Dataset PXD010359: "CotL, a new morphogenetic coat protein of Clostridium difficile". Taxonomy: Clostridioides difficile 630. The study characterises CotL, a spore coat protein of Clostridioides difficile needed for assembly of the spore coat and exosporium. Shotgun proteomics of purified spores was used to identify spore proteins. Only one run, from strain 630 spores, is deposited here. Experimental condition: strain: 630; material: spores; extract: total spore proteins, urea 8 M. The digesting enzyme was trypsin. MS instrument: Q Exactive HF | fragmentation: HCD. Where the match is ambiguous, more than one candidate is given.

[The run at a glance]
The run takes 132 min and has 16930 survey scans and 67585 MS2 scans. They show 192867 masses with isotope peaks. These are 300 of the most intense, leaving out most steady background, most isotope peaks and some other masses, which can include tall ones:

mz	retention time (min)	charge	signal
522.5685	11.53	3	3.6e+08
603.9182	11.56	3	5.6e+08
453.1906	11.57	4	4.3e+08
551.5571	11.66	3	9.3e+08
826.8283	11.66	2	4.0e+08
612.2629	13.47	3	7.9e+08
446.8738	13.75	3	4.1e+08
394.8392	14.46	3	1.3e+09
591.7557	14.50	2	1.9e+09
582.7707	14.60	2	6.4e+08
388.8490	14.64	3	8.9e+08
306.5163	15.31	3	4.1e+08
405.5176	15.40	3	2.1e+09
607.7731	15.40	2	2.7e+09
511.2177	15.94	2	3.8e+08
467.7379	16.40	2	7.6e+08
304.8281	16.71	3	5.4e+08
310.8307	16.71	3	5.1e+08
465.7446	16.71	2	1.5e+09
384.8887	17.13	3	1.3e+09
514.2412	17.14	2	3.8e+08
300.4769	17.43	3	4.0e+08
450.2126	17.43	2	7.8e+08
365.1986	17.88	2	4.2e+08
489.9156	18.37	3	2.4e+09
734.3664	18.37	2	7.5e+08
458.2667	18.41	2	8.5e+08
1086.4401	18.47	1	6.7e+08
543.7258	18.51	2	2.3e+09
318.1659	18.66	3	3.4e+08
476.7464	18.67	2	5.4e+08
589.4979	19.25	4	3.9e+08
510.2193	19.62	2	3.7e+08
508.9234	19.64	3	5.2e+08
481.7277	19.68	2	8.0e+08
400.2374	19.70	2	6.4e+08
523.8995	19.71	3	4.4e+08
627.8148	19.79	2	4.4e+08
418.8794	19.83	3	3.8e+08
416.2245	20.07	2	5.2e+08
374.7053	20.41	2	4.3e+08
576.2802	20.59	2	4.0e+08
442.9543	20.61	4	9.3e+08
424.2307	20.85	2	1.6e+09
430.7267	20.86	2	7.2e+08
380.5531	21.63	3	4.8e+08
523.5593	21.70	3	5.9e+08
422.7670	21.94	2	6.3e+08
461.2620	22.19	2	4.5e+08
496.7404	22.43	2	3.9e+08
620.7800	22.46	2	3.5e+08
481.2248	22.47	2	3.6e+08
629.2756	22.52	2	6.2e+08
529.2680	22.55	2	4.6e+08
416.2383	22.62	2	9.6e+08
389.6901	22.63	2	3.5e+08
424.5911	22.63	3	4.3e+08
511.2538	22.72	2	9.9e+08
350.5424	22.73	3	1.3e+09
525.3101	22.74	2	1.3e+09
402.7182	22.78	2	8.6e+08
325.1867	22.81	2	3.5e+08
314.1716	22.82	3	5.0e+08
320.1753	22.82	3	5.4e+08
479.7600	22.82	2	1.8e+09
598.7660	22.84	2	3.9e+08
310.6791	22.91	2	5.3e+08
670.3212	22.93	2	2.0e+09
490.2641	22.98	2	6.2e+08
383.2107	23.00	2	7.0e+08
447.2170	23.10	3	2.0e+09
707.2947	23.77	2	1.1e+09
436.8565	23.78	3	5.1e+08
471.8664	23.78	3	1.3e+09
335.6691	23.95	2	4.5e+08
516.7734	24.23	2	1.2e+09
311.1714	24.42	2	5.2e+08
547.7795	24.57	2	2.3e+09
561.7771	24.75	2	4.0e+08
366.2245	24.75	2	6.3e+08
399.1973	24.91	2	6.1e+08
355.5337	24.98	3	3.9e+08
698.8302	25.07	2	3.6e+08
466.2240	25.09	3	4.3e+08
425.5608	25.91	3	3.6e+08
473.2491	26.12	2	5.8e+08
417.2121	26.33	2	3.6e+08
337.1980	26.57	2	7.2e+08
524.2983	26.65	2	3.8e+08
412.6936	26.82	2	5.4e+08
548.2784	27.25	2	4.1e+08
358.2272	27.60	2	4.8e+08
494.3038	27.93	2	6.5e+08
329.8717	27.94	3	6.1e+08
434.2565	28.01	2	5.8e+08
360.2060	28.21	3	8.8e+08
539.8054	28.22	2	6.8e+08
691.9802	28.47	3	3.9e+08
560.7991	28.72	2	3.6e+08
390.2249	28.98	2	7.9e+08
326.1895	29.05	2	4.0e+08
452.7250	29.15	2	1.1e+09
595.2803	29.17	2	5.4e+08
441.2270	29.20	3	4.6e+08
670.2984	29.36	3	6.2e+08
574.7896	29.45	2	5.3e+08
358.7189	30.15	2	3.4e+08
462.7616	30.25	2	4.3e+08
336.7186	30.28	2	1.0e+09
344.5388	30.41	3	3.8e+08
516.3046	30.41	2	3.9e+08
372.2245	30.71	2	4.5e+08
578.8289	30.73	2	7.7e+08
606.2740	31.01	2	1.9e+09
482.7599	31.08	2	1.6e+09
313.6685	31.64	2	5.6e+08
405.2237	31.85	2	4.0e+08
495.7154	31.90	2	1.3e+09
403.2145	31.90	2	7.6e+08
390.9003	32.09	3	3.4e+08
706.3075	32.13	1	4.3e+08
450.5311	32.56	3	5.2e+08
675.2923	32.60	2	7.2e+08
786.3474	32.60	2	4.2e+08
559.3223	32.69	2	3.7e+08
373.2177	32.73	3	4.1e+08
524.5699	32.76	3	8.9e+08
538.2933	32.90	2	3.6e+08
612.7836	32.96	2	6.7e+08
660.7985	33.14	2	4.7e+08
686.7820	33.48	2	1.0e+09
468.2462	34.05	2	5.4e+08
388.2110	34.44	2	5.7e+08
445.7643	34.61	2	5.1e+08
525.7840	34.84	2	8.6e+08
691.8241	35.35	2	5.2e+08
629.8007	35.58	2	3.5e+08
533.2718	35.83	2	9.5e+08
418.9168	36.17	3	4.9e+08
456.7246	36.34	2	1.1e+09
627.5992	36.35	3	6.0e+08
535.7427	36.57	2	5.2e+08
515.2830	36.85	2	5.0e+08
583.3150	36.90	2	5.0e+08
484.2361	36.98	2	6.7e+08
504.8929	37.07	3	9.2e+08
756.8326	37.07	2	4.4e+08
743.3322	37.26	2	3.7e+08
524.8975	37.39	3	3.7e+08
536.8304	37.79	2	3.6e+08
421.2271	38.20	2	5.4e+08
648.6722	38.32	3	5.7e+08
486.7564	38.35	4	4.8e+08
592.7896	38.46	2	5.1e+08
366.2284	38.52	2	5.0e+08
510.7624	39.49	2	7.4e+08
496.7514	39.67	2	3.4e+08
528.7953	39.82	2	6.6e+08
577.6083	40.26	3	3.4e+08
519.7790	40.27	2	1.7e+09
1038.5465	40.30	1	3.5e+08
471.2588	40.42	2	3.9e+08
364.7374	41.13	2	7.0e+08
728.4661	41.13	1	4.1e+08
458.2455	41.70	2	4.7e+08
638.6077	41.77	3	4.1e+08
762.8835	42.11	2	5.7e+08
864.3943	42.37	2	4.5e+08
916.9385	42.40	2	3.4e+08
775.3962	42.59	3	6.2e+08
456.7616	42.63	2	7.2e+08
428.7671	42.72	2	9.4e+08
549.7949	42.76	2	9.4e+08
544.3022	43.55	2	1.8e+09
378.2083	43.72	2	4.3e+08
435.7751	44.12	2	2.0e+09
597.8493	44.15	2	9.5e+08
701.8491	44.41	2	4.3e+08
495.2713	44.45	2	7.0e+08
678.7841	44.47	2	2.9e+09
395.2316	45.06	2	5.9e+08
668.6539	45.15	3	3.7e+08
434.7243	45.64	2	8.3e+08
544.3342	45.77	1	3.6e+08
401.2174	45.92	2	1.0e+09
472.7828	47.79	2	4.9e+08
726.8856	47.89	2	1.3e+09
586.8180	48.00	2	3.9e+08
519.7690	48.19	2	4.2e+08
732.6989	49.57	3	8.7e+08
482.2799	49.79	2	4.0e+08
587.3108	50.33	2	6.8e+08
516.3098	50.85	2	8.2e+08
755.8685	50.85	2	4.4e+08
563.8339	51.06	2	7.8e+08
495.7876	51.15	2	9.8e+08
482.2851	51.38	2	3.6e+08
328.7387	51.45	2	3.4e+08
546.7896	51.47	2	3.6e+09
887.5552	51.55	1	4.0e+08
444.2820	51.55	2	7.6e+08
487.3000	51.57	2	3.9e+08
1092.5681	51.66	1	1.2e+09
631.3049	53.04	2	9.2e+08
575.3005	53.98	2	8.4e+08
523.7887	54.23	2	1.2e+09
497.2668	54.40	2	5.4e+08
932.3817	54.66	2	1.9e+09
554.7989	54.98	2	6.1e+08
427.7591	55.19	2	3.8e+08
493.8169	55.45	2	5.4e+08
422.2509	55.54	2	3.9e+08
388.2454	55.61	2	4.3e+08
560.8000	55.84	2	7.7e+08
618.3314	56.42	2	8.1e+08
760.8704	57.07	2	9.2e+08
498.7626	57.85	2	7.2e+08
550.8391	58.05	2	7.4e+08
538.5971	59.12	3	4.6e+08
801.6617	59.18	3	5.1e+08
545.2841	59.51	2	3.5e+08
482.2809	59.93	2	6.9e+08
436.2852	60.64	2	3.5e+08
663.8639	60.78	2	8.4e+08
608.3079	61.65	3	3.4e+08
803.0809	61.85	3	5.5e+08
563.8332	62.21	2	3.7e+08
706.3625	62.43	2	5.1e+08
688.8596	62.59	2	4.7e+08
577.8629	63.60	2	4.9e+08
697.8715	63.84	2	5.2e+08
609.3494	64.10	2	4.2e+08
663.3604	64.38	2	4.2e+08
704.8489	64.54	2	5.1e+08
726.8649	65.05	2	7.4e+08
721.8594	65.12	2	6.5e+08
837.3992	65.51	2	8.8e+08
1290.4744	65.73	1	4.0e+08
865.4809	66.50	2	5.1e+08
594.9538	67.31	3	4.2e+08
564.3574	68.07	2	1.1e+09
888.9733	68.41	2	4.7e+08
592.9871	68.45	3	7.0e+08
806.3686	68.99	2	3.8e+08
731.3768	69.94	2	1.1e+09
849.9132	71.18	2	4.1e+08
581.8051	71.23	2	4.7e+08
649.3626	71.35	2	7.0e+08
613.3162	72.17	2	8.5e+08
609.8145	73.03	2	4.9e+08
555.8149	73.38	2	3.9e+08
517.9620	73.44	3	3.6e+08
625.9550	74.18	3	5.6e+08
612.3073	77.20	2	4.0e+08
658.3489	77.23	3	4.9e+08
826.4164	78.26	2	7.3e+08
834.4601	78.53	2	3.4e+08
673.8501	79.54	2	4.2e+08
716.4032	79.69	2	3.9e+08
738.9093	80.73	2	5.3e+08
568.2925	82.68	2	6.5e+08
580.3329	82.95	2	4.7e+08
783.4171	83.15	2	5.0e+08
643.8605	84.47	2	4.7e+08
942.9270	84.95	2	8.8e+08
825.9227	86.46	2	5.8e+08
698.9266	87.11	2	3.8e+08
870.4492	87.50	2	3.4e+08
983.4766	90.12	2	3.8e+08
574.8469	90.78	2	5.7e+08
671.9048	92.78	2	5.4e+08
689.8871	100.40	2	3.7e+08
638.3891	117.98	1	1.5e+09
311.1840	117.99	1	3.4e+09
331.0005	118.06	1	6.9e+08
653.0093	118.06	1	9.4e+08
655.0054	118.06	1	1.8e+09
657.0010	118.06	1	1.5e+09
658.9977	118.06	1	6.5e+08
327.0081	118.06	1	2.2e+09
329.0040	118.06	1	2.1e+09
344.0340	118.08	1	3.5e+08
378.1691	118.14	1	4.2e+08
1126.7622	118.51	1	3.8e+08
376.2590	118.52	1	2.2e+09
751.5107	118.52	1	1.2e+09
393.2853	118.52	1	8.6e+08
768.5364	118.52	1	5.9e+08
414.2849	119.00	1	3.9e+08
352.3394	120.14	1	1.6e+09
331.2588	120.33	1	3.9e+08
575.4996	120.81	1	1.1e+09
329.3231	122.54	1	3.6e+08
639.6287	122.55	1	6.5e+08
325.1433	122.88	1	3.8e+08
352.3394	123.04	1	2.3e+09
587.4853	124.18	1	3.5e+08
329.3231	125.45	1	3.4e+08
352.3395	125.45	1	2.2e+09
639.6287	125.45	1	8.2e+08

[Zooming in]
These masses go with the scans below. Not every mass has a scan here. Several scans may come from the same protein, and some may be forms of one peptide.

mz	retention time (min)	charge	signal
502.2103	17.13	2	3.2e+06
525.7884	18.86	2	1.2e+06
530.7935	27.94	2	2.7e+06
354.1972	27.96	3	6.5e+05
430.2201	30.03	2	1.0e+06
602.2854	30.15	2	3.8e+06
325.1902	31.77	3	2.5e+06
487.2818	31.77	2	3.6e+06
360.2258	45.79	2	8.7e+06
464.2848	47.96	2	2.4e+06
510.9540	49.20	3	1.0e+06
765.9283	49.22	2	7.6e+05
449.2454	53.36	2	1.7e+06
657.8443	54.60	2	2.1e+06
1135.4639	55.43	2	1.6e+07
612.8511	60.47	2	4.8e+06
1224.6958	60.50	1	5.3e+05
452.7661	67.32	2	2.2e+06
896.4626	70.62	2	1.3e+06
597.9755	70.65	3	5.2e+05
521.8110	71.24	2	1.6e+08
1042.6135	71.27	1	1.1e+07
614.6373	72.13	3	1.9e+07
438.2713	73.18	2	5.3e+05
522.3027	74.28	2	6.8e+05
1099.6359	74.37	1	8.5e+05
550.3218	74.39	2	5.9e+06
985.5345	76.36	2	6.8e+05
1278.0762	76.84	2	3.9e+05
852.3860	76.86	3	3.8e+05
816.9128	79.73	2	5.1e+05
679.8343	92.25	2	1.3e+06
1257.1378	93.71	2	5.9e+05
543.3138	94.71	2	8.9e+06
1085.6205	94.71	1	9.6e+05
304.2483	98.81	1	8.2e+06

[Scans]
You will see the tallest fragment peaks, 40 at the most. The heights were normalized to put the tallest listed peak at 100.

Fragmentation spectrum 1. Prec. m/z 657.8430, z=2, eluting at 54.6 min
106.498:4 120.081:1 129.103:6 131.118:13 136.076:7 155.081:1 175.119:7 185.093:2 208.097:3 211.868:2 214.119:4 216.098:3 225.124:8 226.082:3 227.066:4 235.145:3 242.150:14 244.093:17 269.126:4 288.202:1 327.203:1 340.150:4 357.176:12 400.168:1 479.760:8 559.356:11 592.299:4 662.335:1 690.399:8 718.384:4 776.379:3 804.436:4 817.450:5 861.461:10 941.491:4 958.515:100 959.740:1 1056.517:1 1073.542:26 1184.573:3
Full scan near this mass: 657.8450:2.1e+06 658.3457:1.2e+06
First choice: IQDPGNMGTIIR
Probability: 99%
Alternative assignments: none
Interpreted peaks: 175.119 is y1; 288.202 is y2; 559.356 is y5; 690.399 is y6; 804.436 is y7; 861.461 is y8; 958.515 is y9; 479.760 is y9^2; 1073.542 is y10; 242.150 is b2; 357.176 is b3; 941.491 is y9-NH3; 1056.517 is y10-NH3; 1184.573 is y11-NH3; 592.299 is y11-H2O^2; 225.124 is b2-NH3; 340.150 is b3-NH3; 155.081 is internal-PG; 216.098 is internal-QD-CO; 244.093 is internal-QD; 269.126 is internal-PGN; 400.168 is internal-PGNM

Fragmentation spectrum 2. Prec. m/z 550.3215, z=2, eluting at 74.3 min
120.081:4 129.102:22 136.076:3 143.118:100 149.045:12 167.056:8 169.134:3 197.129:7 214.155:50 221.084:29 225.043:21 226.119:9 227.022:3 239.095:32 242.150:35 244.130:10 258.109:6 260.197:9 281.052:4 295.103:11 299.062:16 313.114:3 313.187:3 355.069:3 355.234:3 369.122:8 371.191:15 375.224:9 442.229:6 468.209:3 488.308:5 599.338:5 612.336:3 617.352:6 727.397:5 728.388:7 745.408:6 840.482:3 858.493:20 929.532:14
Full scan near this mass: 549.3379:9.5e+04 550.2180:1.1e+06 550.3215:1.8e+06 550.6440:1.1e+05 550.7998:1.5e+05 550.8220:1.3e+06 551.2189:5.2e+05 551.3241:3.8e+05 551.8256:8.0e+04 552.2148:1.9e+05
First choice: (+57.02)-LALQEIDKL
Probability: 85%
Alternative assignments: none
Interpreted peaks: 260.197 is y2; 375.224 is y3; 488.308 is y4; 617.352 is y5; 745.408 is y6; 858.493 is y7; 929.532 is y8; 242.150 is b2; 355.234 is b3; 612.336 is b5; 599.338 is y5-H2O; 727.397 is y6-H2O; 728.388 is y6-NH3; 840.482 is y7-H2O; 143.118 is a1; 214.155 is a2; 244.130 is internal-DK; 258.109 is internal-QE; 313.187 is internal-ALQ; 371.191 is internal-LQE; 442.229 is internal-ALQE

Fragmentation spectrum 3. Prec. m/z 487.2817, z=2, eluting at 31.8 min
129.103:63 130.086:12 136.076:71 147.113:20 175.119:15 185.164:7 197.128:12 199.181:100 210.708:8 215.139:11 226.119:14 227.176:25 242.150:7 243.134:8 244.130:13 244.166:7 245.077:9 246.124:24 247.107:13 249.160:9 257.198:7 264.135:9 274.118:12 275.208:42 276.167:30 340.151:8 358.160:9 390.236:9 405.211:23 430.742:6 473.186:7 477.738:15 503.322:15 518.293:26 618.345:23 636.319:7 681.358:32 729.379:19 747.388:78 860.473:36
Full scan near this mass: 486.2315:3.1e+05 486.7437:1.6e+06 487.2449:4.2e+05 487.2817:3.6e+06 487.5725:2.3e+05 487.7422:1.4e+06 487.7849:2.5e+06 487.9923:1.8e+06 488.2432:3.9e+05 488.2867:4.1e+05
First choice: LLEDLDKK
Probability: 99%
Alternative assignments: none
Interpreted peaks: 147.113 is y1; 275.208 is y2; 390.236 is y3; 503.322 is y4; 618.345 is y5; 747.388 is y6; 860.473 is y7; 430.742 is y7^2; 227.176 is b2; 129.103 is y1-H2O; 130.086 is y1-NH3; 257.198 is y2-H2O; 729.379 is y6-H2O; 199.181 is a2; 215.139 is internal-LE-CO; 243.134 is internal-LE; 244.130 is internal-DK; 245.077 is internal-ED; 340.151 is internal-LED-H2O; 358.160 is internal-LED; 473.186 is internal-EDLD

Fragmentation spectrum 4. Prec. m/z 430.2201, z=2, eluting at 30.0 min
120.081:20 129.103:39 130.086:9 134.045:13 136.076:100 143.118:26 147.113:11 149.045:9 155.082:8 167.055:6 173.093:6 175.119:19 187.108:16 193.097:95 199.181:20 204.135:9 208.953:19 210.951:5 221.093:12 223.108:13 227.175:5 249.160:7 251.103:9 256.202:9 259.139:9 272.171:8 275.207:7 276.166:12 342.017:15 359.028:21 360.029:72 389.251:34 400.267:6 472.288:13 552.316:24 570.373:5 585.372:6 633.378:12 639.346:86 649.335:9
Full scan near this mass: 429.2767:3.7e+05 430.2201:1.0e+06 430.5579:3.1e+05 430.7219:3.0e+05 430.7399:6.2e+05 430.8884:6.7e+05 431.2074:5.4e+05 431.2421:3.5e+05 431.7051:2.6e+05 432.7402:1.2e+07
First choice: GYSYITR
Probability: 99%
Alternative assignments: none
Interpreted peaks: 175.119 is y1; 276.166 is y2; 389.251 is y3; 552.316 is y4; 639.346 is y5; 221.093 is b2; 259.139 is y2-NH3; 193.097 is a2; 223.108 is internal-YS-CO; 251.103 is internal-YS; 136.076 is Imm-Y

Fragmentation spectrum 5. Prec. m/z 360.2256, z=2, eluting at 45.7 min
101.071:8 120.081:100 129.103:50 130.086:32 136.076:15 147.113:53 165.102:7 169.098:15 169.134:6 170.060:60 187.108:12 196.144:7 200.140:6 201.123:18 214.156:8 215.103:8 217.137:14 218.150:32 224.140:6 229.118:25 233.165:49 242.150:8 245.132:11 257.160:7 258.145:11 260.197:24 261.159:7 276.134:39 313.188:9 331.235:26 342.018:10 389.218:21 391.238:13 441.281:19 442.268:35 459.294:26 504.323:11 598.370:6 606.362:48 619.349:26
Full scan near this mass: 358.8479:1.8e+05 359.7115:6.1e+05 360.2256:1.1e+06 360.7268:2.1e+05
First choice: AFGLAIK
Probability: 55%
Alternative assignments: none
Interpreted peaks: 147.113 is y1; 260.197 is y2; 331.235 is y3; 276.134 is b3; 389.218 is b4; 129.103 is y1-H2O; 130.086 is y1-NH3; 242.150 is internal-GLA; 120.081 is Imm-F

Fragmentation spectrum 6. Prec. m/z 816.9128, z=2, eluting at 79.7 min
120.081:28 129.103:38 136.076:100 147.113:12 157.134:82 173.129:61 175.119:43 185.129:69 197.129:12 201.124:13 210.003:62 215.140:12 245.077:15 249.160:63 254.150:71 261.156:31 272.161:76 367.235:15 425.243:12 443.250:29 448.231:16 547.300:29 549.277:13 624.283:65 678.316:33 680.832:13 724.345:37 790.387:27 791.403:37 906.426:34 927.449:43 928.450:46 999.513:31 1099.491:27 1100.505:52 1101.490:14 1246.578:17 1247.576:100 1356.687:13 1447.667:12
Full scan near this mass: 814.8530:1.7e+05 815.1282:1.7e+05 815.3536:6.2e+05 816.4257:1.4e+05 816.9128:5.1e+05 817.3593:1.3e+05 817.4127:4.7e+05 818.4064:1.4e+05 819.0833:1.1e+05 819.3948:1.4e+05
First choice: AISIN(+0.98)NLDIELC(+57.02)EK
Probability: 50%
Alternative assignments: AISINN(+0.98)LDIELC(+57.02)EK - 35%
Interpreted peaks for the first candidate: 147.113 is y1; 549.277 is y4; 678.316 is y5; 791.403 is y6; 906.426 is y7; 185.129 is b2; 272.161 is b3; 129.103 is y1-H2O; 254.150 is b3-H2O; 367.235 is b4-H2O; 157.134 is a2

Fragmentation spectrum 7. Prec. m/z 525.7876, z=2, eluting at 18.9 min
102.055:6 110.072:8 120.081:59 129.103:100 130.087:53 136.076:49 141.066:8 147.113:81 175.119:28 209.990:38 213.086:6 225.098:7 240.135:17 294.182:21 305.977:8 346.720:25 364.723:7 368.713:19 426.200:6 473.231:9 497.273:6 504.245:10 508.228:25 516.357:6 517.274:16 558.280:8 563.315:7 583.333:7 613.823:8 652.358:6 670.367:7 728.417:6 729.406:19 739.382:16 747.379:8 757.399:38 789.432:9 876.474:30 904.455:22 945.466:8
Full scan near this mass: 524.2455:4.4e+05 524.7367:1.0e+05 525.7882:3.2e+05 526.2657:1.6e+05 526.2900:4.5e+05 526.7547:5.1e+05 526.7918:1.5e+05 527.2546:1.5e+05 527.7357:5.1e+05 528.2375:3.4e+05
First choice: RQAINSSFK
Probability: 80%
Alternative assignments: none
Interpreted peaks: 147.113 is y1; 294.182 is y2; 583.333 is b5; 670.367 is b6; 757.399 is b7; 904.455 is b8; 129.103 is y1-H2O; 130.087 is y1-NH3; 652.358 is b6-H2O; 739.382 is b7-H2O; 729.406 is a7; 876.474 is a8; 517.274 is parent-NH3^2; 120.081 is Imm-F

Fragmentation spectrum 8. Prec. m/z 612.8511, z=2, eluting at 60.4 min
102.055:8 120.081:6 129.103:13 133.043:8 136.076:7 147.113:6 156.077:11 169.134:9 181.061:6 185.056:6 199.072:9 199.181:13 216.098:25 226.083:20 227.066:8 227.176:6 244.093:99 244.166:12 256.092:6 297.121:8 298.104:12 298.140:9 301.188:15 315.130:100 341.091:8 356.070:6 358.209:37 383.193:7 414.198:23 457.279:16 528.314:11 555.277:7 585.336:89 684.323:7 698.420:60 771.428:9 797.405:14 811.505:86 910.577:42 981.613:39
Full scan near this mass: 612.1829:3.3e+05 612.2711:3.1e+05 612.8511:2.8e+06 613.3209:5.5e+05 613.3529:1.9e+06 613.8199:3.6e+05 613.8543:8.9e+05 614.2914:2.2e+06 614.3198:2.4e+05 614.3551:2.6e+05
First choice: NEAVLLGAVGGPK
Probability: 99%
Alternative assignments: none
Interpreted peaks: 147.113 is y1; 244.166 is y2; 301.188 is y3; 358.209 is y4; 457.279 is y5; 528.314 is y6; 585.336 is y7; 698.420 is y8; 811.505 is y9; 910.577 is y10; 981.613 is y11; 244.093 is b2; 315.130 is b3; 414.198 is b4; 129.103 is y1-H2O; 226.083 is b2-H2O; 227.066 is b2-NH3; 297.121 is b3-H2O; 298.104 is b3-NH3; 216.098 is a2; 199.181 is internal-LL-CO; 227.176 is internal-LL; 102.055 is Imm-E

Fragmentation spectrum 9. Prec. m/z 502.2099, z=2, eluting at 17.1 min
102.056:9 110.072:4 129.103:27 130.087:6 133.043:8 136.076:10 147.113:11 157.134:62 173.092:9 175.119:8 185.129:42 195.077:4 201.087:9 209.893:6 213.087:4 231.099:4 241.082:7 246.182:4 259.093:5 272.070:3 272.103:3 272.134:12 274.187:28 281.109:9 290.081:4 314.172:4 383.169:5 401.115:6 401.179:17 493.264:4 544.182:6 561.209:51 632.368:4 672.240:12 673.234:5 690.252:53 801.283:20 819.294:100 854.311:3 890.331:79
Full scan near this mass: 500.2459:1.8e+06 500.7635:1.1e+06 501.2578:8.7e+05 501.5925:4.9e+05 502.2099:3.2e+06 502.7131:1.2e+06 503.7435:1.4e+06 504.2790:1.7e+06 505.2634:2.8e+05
First choice: unknown

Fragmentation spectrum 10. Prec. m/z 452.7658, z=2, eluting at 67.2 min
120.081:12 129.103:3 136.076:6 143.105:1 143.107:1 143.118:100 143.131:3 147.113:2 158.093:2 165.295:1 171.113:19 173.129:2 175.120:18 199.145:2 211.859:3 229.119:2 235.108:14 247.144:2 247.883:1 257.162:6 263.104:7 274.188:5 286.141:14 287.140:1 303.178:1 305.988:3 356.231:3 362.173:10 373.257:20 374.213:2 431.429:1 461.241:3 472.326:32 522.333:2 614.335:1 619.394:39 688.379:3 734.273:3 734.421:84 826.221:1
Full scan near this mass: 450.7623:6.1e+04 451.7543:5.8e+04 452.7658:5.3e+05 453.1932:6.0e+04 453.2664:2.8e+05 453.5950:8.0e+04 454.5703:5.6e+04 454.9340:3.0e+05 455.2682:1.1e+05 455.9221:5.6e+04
First choice: GIDFVVVR
Probability: 99%
Alternative assignments: none
Interpreted peaks: 175.120 is y1; 274.188 is y2; 373.257 is y3; 472.326 is y4; 619.394 is y5; 734.421 is y6; 171.113 is b2; 286.141 is b3; 158.093 is y1-NH3; 257.162 is y2-NH3; 356.231 is y3-NH3; 143.118 is a2; 199.145 is internal-VV; 229.119 is internal-ID; 235.108 is internal-DF-CO; 247.144 is internal-FV; 263.104 is internal-DF; 362.173 is internal-DFV; 461.241 is internal-DFVV; 120.081 is Imm-F

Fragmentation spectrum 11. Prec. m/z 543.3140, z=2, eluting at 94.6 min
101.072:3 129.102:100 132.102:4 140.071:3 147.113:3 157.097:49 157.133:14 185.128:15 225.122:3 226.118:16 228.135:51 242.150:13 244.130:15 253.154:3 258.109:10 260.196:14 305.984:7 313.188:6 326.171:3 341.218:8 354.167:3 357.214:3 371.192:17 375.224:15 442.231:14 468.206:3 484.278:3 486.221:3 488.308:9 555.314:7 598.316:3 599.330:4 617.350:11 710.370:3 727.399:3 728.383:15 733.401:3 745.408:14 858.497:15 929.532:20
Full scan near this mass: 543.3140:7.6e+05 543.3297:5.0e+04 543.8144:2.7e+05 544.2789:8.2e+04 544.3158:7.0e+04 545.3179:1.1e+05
Compared with scan 2, this peptide measures about 14.02 Da lighter. The peaks in common include that scan's y2, y3, y4, y5, y6, y7 and y8. Shifted by that mass: that scan's b2 to 228.135, b3 to 341.218, b5 to 598.316.
First choice: (+43.01)-LALQEIDKL
Probability: 90%
Alternative assignments: none
Interpreted peaks: 132.102 is y1; 260.196 is y2; 375.224 is y3; 488.308 is y4; 617.350 is y5; 745.408 is y6; 858.497 is y7; 929.532 is y8; 157.097 is b1; 228.135 is b2; 341.218 is b3; 598.316 is b5; 357.214 is y3-H2O; 727.399 is y6-H2O; 728.383 is y6-NH3; 129.102 is a1; 157.133 is internal-AL-CO; 185.128 is internal-AL; 242.150 is internal-LQ; 244.130 is internal-DK; 258.109 is internal-QE; 313.188 is internal-ALQ; 371.192 is internal-LQE; 442.231 is internal-ALQE; 484.278 is internal-LQEI; 486.221 is internal-QEID; 101.072 is Imm-Q

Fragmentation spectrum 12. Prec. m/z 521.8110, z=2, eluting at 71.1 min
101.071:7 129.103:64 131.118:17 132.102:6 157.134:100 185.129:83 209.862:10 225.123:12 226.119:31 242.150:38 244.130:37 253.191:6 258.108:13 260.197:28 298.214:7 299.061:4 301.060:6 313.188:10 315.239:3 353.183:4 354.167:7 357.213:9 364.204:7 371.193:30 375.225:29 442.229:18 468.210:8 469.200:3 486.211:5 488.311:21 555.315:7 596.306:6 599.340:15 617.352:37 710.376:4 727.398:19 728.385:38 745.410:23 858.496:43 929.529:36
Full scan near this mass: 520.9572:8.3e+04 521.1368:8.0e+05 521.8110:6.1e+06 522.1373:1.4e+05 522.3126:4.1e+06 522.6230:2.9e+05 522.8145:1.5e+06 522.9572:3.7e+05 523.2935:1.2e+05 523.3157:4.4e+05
Against scan 2, this peptide measures about 57.02 Da lighter. The peaks in common include that scan's y2, y3, y4, y5, y6, y7 and y8. Shifted by that mass: that scan's b2 to 185.129, b3 to 298.214, b5 to 555.315.
First choice: LALQEIDKL
Probability: 99%
Alternative assignments: none
Interpreted peaks: 132.102 is y1; 260.197 is y2; 375.225 is y3; 488.311 is y4; 617.352 is y5; 745.410 is y6; 858.496 is y7; 929.529 is y8; 185.129 is b2; 298.214 is b3; 555.315 is b5; 357.213 is y3-H2O; 599.340 is y5-H2O; 727.398 is y6-H2O; 728.385 is y6-NH3; 364.204 is y6-H2O^2; 157.134 is a2; 242.150 is internal-LQ; 244.130 is internal-DK; 258.108 is internal-QE; 313.188 is internal-ALQ; 353.183 is internal-LQE-H2O; 371.193 is internal-LQE; 442.229 is internal-ALQE; 101.071 is Imm-Q

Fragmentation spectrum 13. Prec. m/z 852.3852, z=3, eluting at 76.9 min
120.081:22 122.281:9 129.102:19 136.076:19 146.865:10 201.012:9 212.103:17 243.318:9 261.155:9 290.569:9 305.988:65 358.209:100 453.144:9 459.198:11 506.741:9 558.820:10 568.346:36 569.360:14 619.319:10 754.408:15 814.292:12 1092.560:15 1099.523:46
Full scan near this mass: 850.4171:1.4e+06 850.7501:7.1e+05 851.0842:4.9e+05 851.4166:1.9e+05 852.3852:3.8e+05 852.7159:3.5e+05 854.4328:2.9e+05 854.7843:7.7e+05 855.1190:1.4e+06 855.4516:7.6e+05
First choice: FDC(+57.02)EYVLAGGC(+57.02)AIDETGEPLPNK
Probability: 90%
Alternative assignments: none
Interpreted peaks: 261.155 is y2; 358.209 is y3; 568.346 is y5; 754.408 is y7; 1099.523 is y10; 129.102 is y1-H2O; 212.103 is internal-PN; 453.144 is internal-C(+57.02)EY; 120.081 is Imm-F; 136.076 is Imm-Y

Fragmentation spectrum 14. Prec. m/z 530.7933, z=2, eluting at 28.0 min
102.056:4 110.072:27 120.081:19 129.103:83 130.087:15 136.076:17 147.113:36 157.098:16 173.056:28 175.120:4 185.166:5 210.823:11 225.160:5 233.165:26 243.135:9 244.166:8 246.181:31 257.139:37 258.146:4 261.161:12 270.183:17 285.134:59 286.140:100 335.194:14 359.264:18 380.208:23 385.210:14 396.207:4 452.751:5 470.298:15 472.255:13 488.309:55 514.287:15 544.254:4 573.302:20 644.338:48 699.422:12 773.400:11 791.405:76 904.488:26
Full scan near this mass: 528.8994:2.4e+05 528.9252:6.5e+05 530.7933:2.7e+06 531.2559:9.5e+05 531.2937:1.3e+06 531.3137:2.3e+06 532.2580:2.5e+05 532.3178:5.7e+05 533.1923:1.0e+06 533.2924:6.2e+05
First choice: GVIFATHSTK
Probability: 99%
Alternative assignments: none
Interpreted peaks: 147.113 is y1; 335.194 is y3; 472.255 is y4; 573.302 is y5; 644.338 is y6; 791.405 is y7; 396.207 is y7^2; 904.488 is y8; 452.751 is y8^2; 157.098 is b2; 270.183 is b3; 130.087 is y1-NH3; 773.400 is y7-H2O; 129.103 is a2; 233.165 is internal-IF-CO; 261.161 is internal-IF; 110.072 is Imm-H; 120.081 is Imm-F

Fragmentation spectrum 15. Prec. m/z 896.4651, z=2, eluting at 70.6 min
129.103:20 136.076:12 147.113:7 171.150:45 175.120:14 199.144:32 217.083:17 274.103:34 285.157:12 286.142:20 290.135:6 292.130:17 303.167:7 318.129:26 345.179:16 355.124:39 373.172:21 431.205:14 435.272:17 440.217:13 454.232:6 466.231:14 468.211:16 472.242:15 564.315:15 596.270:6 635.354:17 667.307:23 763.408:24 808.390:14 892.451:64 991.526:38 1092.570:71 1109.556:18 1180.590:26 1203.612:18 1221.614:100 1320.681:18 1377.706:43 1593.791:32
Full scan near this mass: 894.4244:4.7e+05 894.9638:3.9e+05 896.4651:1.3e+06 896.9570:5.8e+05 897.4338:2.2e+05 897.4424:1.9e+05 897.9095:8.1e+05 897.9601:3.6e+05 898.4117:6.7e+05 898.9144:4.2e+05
First choice: VVSEGVETVEQAEFLR
Probability: 90%
Alternative assignments: none
Interpreted peaks: 175.120 is y1; 435.272 is y3; 564.315 is y4; 635.354 is y5; 763.408 is y6; 892.451 is y7; 991.526 is y8; 1092.570 is y9; 1221.614 is y10; 1320.681 is y11; 1377.706 is y12; 1593.791 is y14; 199.144 is b2; 472.242 is b5; 1203.612 is y10-H2O; 454.232 is b5-H2O; 171.150 is a2; 217.083 is internal-SE; 274.103 is internal-SEG; 286.142 is internal-EGV; 373.172 is internal-VSEG

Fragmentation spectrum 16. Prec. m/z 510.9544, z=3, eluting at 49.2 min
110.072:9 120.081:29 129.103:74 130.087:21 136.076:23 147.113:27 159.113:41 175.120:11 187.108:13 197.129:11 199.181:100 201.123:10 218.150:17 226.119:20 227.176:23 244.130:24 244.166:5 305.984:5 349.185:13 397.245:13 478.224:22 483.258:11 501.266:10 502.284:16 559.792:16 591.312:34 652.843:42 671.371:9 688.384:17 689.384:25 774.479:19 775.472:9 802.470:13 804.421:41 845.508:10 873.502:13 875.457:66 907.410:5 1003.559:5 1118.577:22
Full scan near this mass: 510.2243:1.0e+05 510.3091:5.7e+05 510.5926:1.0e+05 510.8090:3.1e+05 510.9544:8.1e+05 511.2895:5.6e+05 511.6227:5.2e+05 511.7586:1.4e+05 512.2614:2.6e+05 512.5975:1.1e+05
First choice: LISVDKANVLESSR
Probability: 99%
Alternative assignments: none
Interpreted peaks: 175.120 is y1; 349.185 is y3; 478.224 is y4; 591.312 is y5; 804.421 is y7; 875.457 is y8; 1003.559 is y9; 502.284 is y9^2; 1118.577 is y10; 559.792 is y10^2; 652.843 is y12^2; 227.176 is b2; 199.181 is a2; 159.113 is internal-SV-CO; 187.108 is internal-SV; 201.123 is internal-IS; 244.130 is internal-DK

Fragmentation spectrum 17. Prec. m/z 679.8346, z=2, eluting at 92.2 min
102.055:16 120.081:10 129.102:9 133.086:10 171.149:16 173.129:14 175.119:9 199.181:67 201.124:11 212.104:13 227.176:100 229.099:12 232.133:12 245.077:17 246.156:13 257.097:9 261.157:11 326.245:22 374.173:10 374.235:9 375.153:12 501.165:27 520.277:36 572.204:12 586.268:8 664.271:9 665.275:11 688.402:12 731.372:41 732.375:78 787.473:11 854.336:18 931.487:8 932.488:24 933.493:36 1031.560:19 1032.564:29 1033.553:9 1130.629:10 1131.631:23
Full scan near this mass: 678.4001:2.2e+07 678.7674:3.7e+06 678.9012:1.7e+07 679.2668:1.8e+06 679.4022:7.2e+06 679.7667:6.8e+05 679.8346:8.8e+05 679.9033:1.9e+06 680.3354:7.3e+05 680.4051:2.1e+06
First choice: C(+39.99)IEDAVQSVLNK
Probability: 40%
Alternative assignments: none
Interpreted peaks: 261.157 is y2; 688.402 is y6; 787.473 is y7; 257.097 is b2; 501.165 is b4; 572.204 is b5; 129.102 is y1-H2O; 229.099 is a2; 102.055 is Imm-E

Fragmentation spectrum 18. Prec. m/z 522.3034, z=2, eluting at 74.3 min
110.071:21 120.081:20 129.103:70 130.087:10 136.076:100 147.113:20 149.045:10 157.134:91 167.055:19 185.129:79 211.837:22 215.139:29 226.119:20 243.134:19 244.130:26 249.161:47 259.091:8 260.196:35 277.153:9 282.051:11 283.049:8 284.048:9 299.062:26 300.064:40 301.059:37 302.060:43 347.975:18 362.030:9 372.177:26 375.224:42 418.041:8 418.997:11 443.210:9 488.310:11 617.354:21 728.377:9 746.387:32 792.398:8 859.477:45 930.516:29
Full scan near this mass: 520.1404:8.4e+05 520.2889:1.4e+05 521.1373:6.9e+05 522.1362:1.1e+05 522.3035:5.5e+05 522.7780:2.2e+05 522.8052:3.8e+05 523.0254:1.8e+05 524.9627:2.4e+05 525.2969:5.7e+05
Against scan 12, the neutral mass is about 0.98 Da heavier. The peaks in common include that scan's b2, y2, y3, y4 and y5. Moved by the same mass: scan 12's y6 to 746.387, y7 to 859.477, y8 to 930.516.
First choice: LALQ(+0.98)EIDKL
Probability: 99%
Alternative assignments: none
Interpreted peaks: 260.196 is y2; 375.224 is y3; 488.310 is y4; 617.354 is y5; 746.387 is y6; 859.477 is y7; 930.516 is y8; 185.129 is b2; 728.377 is y6-H2O; 157.134 is a2; 372.177 is internal-LQ(+0.98)E

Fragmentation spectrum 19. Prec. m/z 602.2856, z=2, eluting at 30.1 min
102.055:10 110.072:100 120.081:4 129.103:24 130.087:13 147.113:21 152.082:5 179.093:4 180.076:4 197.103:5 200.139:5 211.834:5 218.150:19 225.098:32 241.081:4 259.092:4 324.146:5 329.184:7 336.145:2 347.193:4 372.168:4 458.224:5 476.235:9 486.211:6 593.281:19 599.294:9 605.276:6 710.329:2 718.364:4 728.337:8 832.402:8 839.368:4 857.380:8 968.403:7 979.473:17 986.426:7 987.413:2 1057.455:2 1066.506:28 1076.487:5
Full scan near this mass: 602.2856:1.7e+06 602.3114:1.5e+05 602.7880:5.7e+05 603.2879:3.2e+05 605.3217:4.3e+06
First choice: HSFNLEEEAK
Probability: 99%
Alternative assignments: none
Interpreted peaks: 147.113 is y1; 218.150 is y2; 347.193 is y3; 476.235 is y4; 605.276 is y5; 718.364 is y6; 832.402 is y7; 979.473 is y8; 1066.506 is y9; 225.098 is b2; 372.168 is b3; 486.211 is b4; 599.294 is b5; 728.337 is b6; 857.380 is b7; 986.426 is b8; 1057.455 is b9; 129.103 is y1-H2O; 130.087 is y1-NH3; 200.139 is y2-H2O; 329.184 is y3-H2O; 458.224 is y4-H2O; 710.329 is b6-H2O; 839.368 is b7-H2O; 968.403 is b8-H2O; 197.103 is a2; 593.281 is parent-H2O^2; 241.081 is internal-EE-H2O; 259.092 is internal-EE; 102.055 is Imm-E; 110.072 is Imm-H; 120.081 is Imm-F

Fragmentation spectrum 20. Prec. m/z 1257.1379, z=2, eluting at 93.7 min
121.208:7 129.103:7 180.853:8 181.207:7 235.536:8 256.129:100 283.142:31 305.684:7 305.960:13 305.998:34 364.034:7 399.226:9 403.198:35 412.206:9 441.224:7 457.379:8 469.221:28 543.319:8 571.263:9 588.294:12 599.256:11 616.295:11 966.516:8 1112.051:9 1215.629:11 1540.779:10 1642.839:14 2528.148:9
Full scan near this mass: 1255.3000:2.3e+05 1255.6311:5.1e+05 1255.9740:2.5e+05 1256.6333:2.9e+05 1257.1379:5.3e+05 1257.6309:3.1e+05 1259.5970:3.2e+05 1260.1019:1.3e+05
First choice: unidentified

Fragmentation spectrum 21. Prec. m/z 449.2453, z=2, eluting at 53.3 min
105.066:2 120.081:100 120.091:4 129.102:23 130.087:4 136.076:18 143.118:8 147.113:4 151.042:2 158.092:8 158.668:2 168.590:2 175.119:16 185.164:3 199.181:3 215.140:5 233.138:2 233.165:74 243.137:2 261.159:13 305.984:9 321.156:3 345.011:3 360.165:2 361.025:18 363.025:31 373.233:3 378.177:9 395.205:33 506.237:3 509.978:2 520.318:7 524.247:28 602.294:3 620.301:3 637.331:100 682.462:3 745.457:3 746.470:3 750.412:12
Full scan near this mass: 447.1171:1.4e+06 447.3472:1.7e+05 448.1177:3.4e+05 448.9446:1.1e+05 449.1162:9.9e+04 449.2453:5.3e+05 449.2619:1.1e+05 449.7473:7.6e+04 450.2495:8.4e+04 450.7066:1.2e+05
First choice: FIIEGYR
Probability: 95%
Alternative assignments: none
Interpreted peaks: 175.119 is y1; 395.205 is y3; 524.247 is y4; 637.331 is y5; 750.412 is y6; 261.159 is b2; 158.092 is y1-NH3; 321.156 is y2-NH3; 378.177 is y3-NH3; 506.237 is y4-H2O; 620.301 is y5-NH3; 233.165 is a2; 120.081 is Imm-F; 136.076 is Imm-Y

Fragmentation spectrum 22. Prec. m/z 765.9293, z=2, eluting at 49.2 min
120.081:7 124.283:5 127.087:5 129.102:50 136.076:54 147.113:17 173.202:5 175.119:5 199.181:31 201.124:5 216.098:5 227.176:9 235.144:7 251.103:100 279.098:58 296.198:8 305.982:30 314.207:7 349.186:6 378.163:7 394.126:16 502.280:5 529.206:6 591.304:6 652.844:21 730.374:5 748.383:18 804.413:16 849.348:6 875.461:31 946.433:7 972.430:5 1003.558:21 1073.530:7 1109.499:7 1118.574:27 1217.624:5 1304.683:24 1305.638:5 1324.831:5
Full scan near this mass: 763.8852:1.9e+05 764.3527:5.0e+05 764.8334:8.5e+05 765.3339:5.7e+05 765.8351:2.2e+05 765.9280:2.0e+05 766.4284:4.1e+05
The same neutral mass as scan 16, at another charge and at about the same time. Shared peaks include scan 16's y3, y5, y7, y8, y9, y9^2, y10 and y12^2.
First choice: LISVDKANVLESSR
Probability: 99%
Alternative assignments: none
Interpreted peaks: 175.119 is y1; 349.186 is y3; 591.304 is y5; 804.413 is y7; 875.461 is y8; 1003.558 is y9; 502.280 is y9^2; 1118.574 is y10; 1217.624 is y11; 1304.683 is y12; 652.844 is y12^2; 227.176 is b2; 314.207 is b3; 296.198 is b3-H2O; 199.181 is a2

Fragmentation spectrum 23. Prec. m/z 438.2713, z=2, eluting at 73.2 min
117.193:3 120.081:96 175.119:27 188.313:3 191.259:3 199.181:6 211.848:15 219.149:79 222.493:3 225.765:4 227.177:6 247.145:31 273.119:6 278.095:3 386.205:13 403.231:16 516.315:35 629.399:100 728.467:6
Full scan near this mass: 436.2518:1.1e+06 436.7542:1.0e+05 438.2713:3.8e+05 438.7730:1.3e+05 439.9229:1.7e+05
First choice: FVLILDR
Probability: 99%
Alternative assignments: none
Interpreted peaks: 175.119 is y1; 403.231 is y3; 516.315 is y4; 629.399 is y5; 728.467 is y6; 247.145 is b2; 273.119 is y2-NH3; 386.205 is y3-NH3; 219.149 is a2; 199.181 is internal-LI-CO; 227.177 is internal-LI; 120.081 is Imm-F

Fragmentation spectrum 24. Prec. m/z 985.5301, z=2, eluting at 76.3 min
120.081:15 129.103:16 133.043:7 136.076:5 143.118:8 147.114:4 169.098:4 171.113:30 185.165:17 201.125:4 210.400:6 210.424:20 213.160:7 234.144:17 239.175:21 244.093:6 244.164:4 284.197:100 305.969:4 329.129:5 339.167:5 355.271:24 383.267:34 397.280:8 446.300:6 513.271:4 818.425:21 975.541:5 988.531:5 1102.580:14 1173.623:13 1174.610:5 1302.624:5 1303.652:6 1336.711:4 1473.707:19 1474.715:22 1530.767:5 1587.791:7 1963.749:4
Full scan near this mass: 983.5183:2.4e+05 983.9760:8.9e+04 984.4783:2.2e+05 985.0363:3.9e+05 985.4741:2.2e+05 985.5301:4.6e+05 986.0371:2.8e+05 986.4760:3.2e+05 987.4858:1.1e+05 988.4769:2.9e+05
First choice: VALVIGNEAN(+0.98)GINEELVSK
Probability: 45%
Alternative assignments: VALVIGN(+0.98)EANGINEELVSK - 40%
Interpreted peaks for the first candidate: 147.114 is y1; 234.144 is y2; 446.300 is y4; 818.425 is y7; 988.531 is y9; 1174.610 is y11; 1303.652 is y12; 1474.715 is y14; 1587.791 is y15; 171.113 is b2; 284.197 is b3; 383.267 is b4; 129.103 is y1-H2O; 143.118 is a2; 355.271 is a4; 185.165 is internal-LV-CO; 213.160 is internal-LV; 244.093 is internal-NE; 397.280 is internal-ALVI

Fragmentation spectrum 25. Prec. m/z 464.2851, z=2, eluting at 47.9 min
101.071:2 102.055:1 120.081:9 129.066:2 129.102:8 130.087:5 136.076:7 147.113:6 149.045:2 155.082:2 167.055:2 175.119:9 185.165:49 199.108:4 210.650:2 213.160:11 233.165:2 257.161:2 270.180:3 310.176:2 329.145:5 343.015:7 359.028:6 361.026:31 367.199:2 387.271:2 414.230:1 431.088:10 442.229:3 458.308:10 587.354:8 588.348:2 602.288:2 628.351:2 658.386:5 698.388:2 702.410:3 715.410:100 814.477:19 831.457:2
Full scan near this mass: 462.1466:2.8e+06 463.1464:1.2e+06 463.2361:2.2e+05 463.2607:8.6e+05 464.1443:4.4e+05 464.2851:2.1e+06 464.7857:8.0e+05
First choice: IVGAEALVR
Probability: 99%
Alternative assignments: none
Interpreted peaks: 175.119 is y1; 387.271 is y3; 458.308 is y4; 587.354 is y5; 658.386 is y6; 715.410 is y7; 814.477 is y8; 213.160 is b2; 270.180 is b3; 257.161 is y2-NH3; 698.388 is y7-NH3; 185.165 is a2; 101.071 is internal-GA-CO; 129.066 is internal-GA; 329.145 is internal-GAEA; 102.055 is Imm-E

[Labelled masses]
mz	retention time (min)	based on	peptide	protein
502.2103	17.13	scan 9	unknown	-
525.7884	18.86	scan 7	RQAINSSFK (uncertain)	Signaling protein (Q182Z6), if the peptide is right
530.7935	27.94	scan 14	GVIFATHSTK	Signaling protein (Q182Z6)
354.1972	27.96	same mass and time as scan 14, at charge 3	GVIFATHSTK	Signaling protein (Q182Z6)
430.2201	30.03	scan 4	GYSYITR	Signaling protein (Q182Z6)
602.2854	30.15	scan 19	HSFNLEEEAK	leuB
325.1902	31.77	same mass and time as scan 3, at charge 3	LLEDLDKK	RNA methylase (A0AAX3HBM6)
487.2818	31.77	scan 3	LLEDLDKK	RNA methylase (A0AAX3HBM6)
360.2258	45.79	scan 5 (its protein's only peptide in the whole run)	AFGLAIK (uncertain)	Transcriptional regulator, HTH-type Tn5397,CTn3-Orf9 (Q188V7), if the peptide is right (rests on one peptide)
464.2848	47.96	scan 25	IVGAEALVR	Signaling protein (Q182Z6)
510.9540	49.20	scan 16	LISVDKANVLESSR	leuB
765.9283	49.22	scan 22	LISVDKANVLESSR	leuB
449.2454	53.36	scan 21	FIIEGYR	RNA methylase (A0AAX3HBM6)
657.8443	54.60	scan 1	IQDPGNMGTIIR	RNA methylase (A0AAX3HBM6)
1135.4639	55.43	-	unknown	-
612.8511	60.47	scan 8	NEAVLLGAVGGPK	leuB
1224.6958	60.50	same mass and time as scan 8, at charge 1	NEAVLLGAVGGPK	leuB
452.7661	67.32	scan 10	GIDFVVVR	leuB
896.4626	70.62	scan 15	VVSEGVETVEQAEFLR	Signaling protein (Q182Z6)
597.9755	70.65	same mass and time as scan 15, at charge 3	VVSEGVETVEQAEFLR	Signaling protein (Q182Z6)
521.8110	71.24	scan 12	LALQEIDKL	Phage-related cell wall hydrolase (Endolysin) (Q187L1)
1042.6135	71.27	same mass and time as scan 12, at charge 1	LALQEIDKL	Phage-related cell wall hydrolase (Endolysin) (Q187L1)
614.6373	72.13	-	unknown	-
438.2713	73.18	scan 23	FVLILDR	RNA methylase (A0AAX3HBM6)
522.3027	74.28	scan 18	LALQ(+0.98)EIDKL	Phage-related cell wall hydrolase (Endolysin) (Q187L1)
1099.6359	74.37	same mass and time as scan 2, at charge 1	(+57.02)-LALQEIDKL	Phage-related cell wall hydrolase (Endolysin) (Q187L1)
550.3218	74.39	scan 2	(+57.02)-LALQEIDKL	Phage-related cell wall hydrolase (Endolysin) (Q187L1)
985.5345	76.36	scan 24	VALVIGNEAN(+0.98)GINEELVSK (uncertain)	RNA methylase (A0AAX3HBM6)
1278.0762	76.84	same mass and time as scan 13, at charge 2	FDC(+57.02)EYVLAGGC(+57.02)AIDETGEPLPNK	leuB
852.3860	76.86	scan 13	FDC(+57.02)EYVLAGGC(+57.02)AIDETGEPLPNK	leuB
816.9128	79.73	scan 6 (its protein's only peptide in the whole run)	AISIN(+0.98)NLDIELC(+57.02)EK (uncertain)	Membrane protein (Q188W6) (rests on one peptide)
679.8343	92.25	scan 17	C(+39.99)IEDAVQSVLNK (only a guess)	leuB, if the peptide is right
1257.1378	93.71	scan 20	unknown	-
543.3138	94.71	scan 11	(+43.01)-LALQEIDKL	Phage-related cell wall hydrolase (Endolysin) (Q187L1)
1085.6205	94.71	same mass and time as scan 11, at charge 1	(+43.01)-LALQEIDKL	Phage-related cell wall hydrolase (Endolysin) (Q187L1)
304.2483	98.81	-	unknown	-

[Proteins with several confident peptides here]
- Scans 1, 3, 21, 23 and 24: 5 peptides of RNA methylase (SAMEA1710456_03462, A0AAX3HBM6). These scans cover residues 31-37, 67-74, 119-137 and 213-231 of its 265 residues.
- Scans 4, 14, 15 and 25: 4 peptides of Signaling protein (CD630_26630, Q182Z6). These scans cover residues 170-179, 194-200, 528-536 and 707-722 of its 759 residues. Scan 7 may belong here too.
- Scans 8, 10, 13, 16, 19 and 22: 5 peptides of 3-isopropylmalate dehydrogenase (leuB, Q18AJ0). These scans cover residues 36-58, 66-78, 128-135, 186-199 and 307-316 of its 356 residues. Scan 17 may belong here too.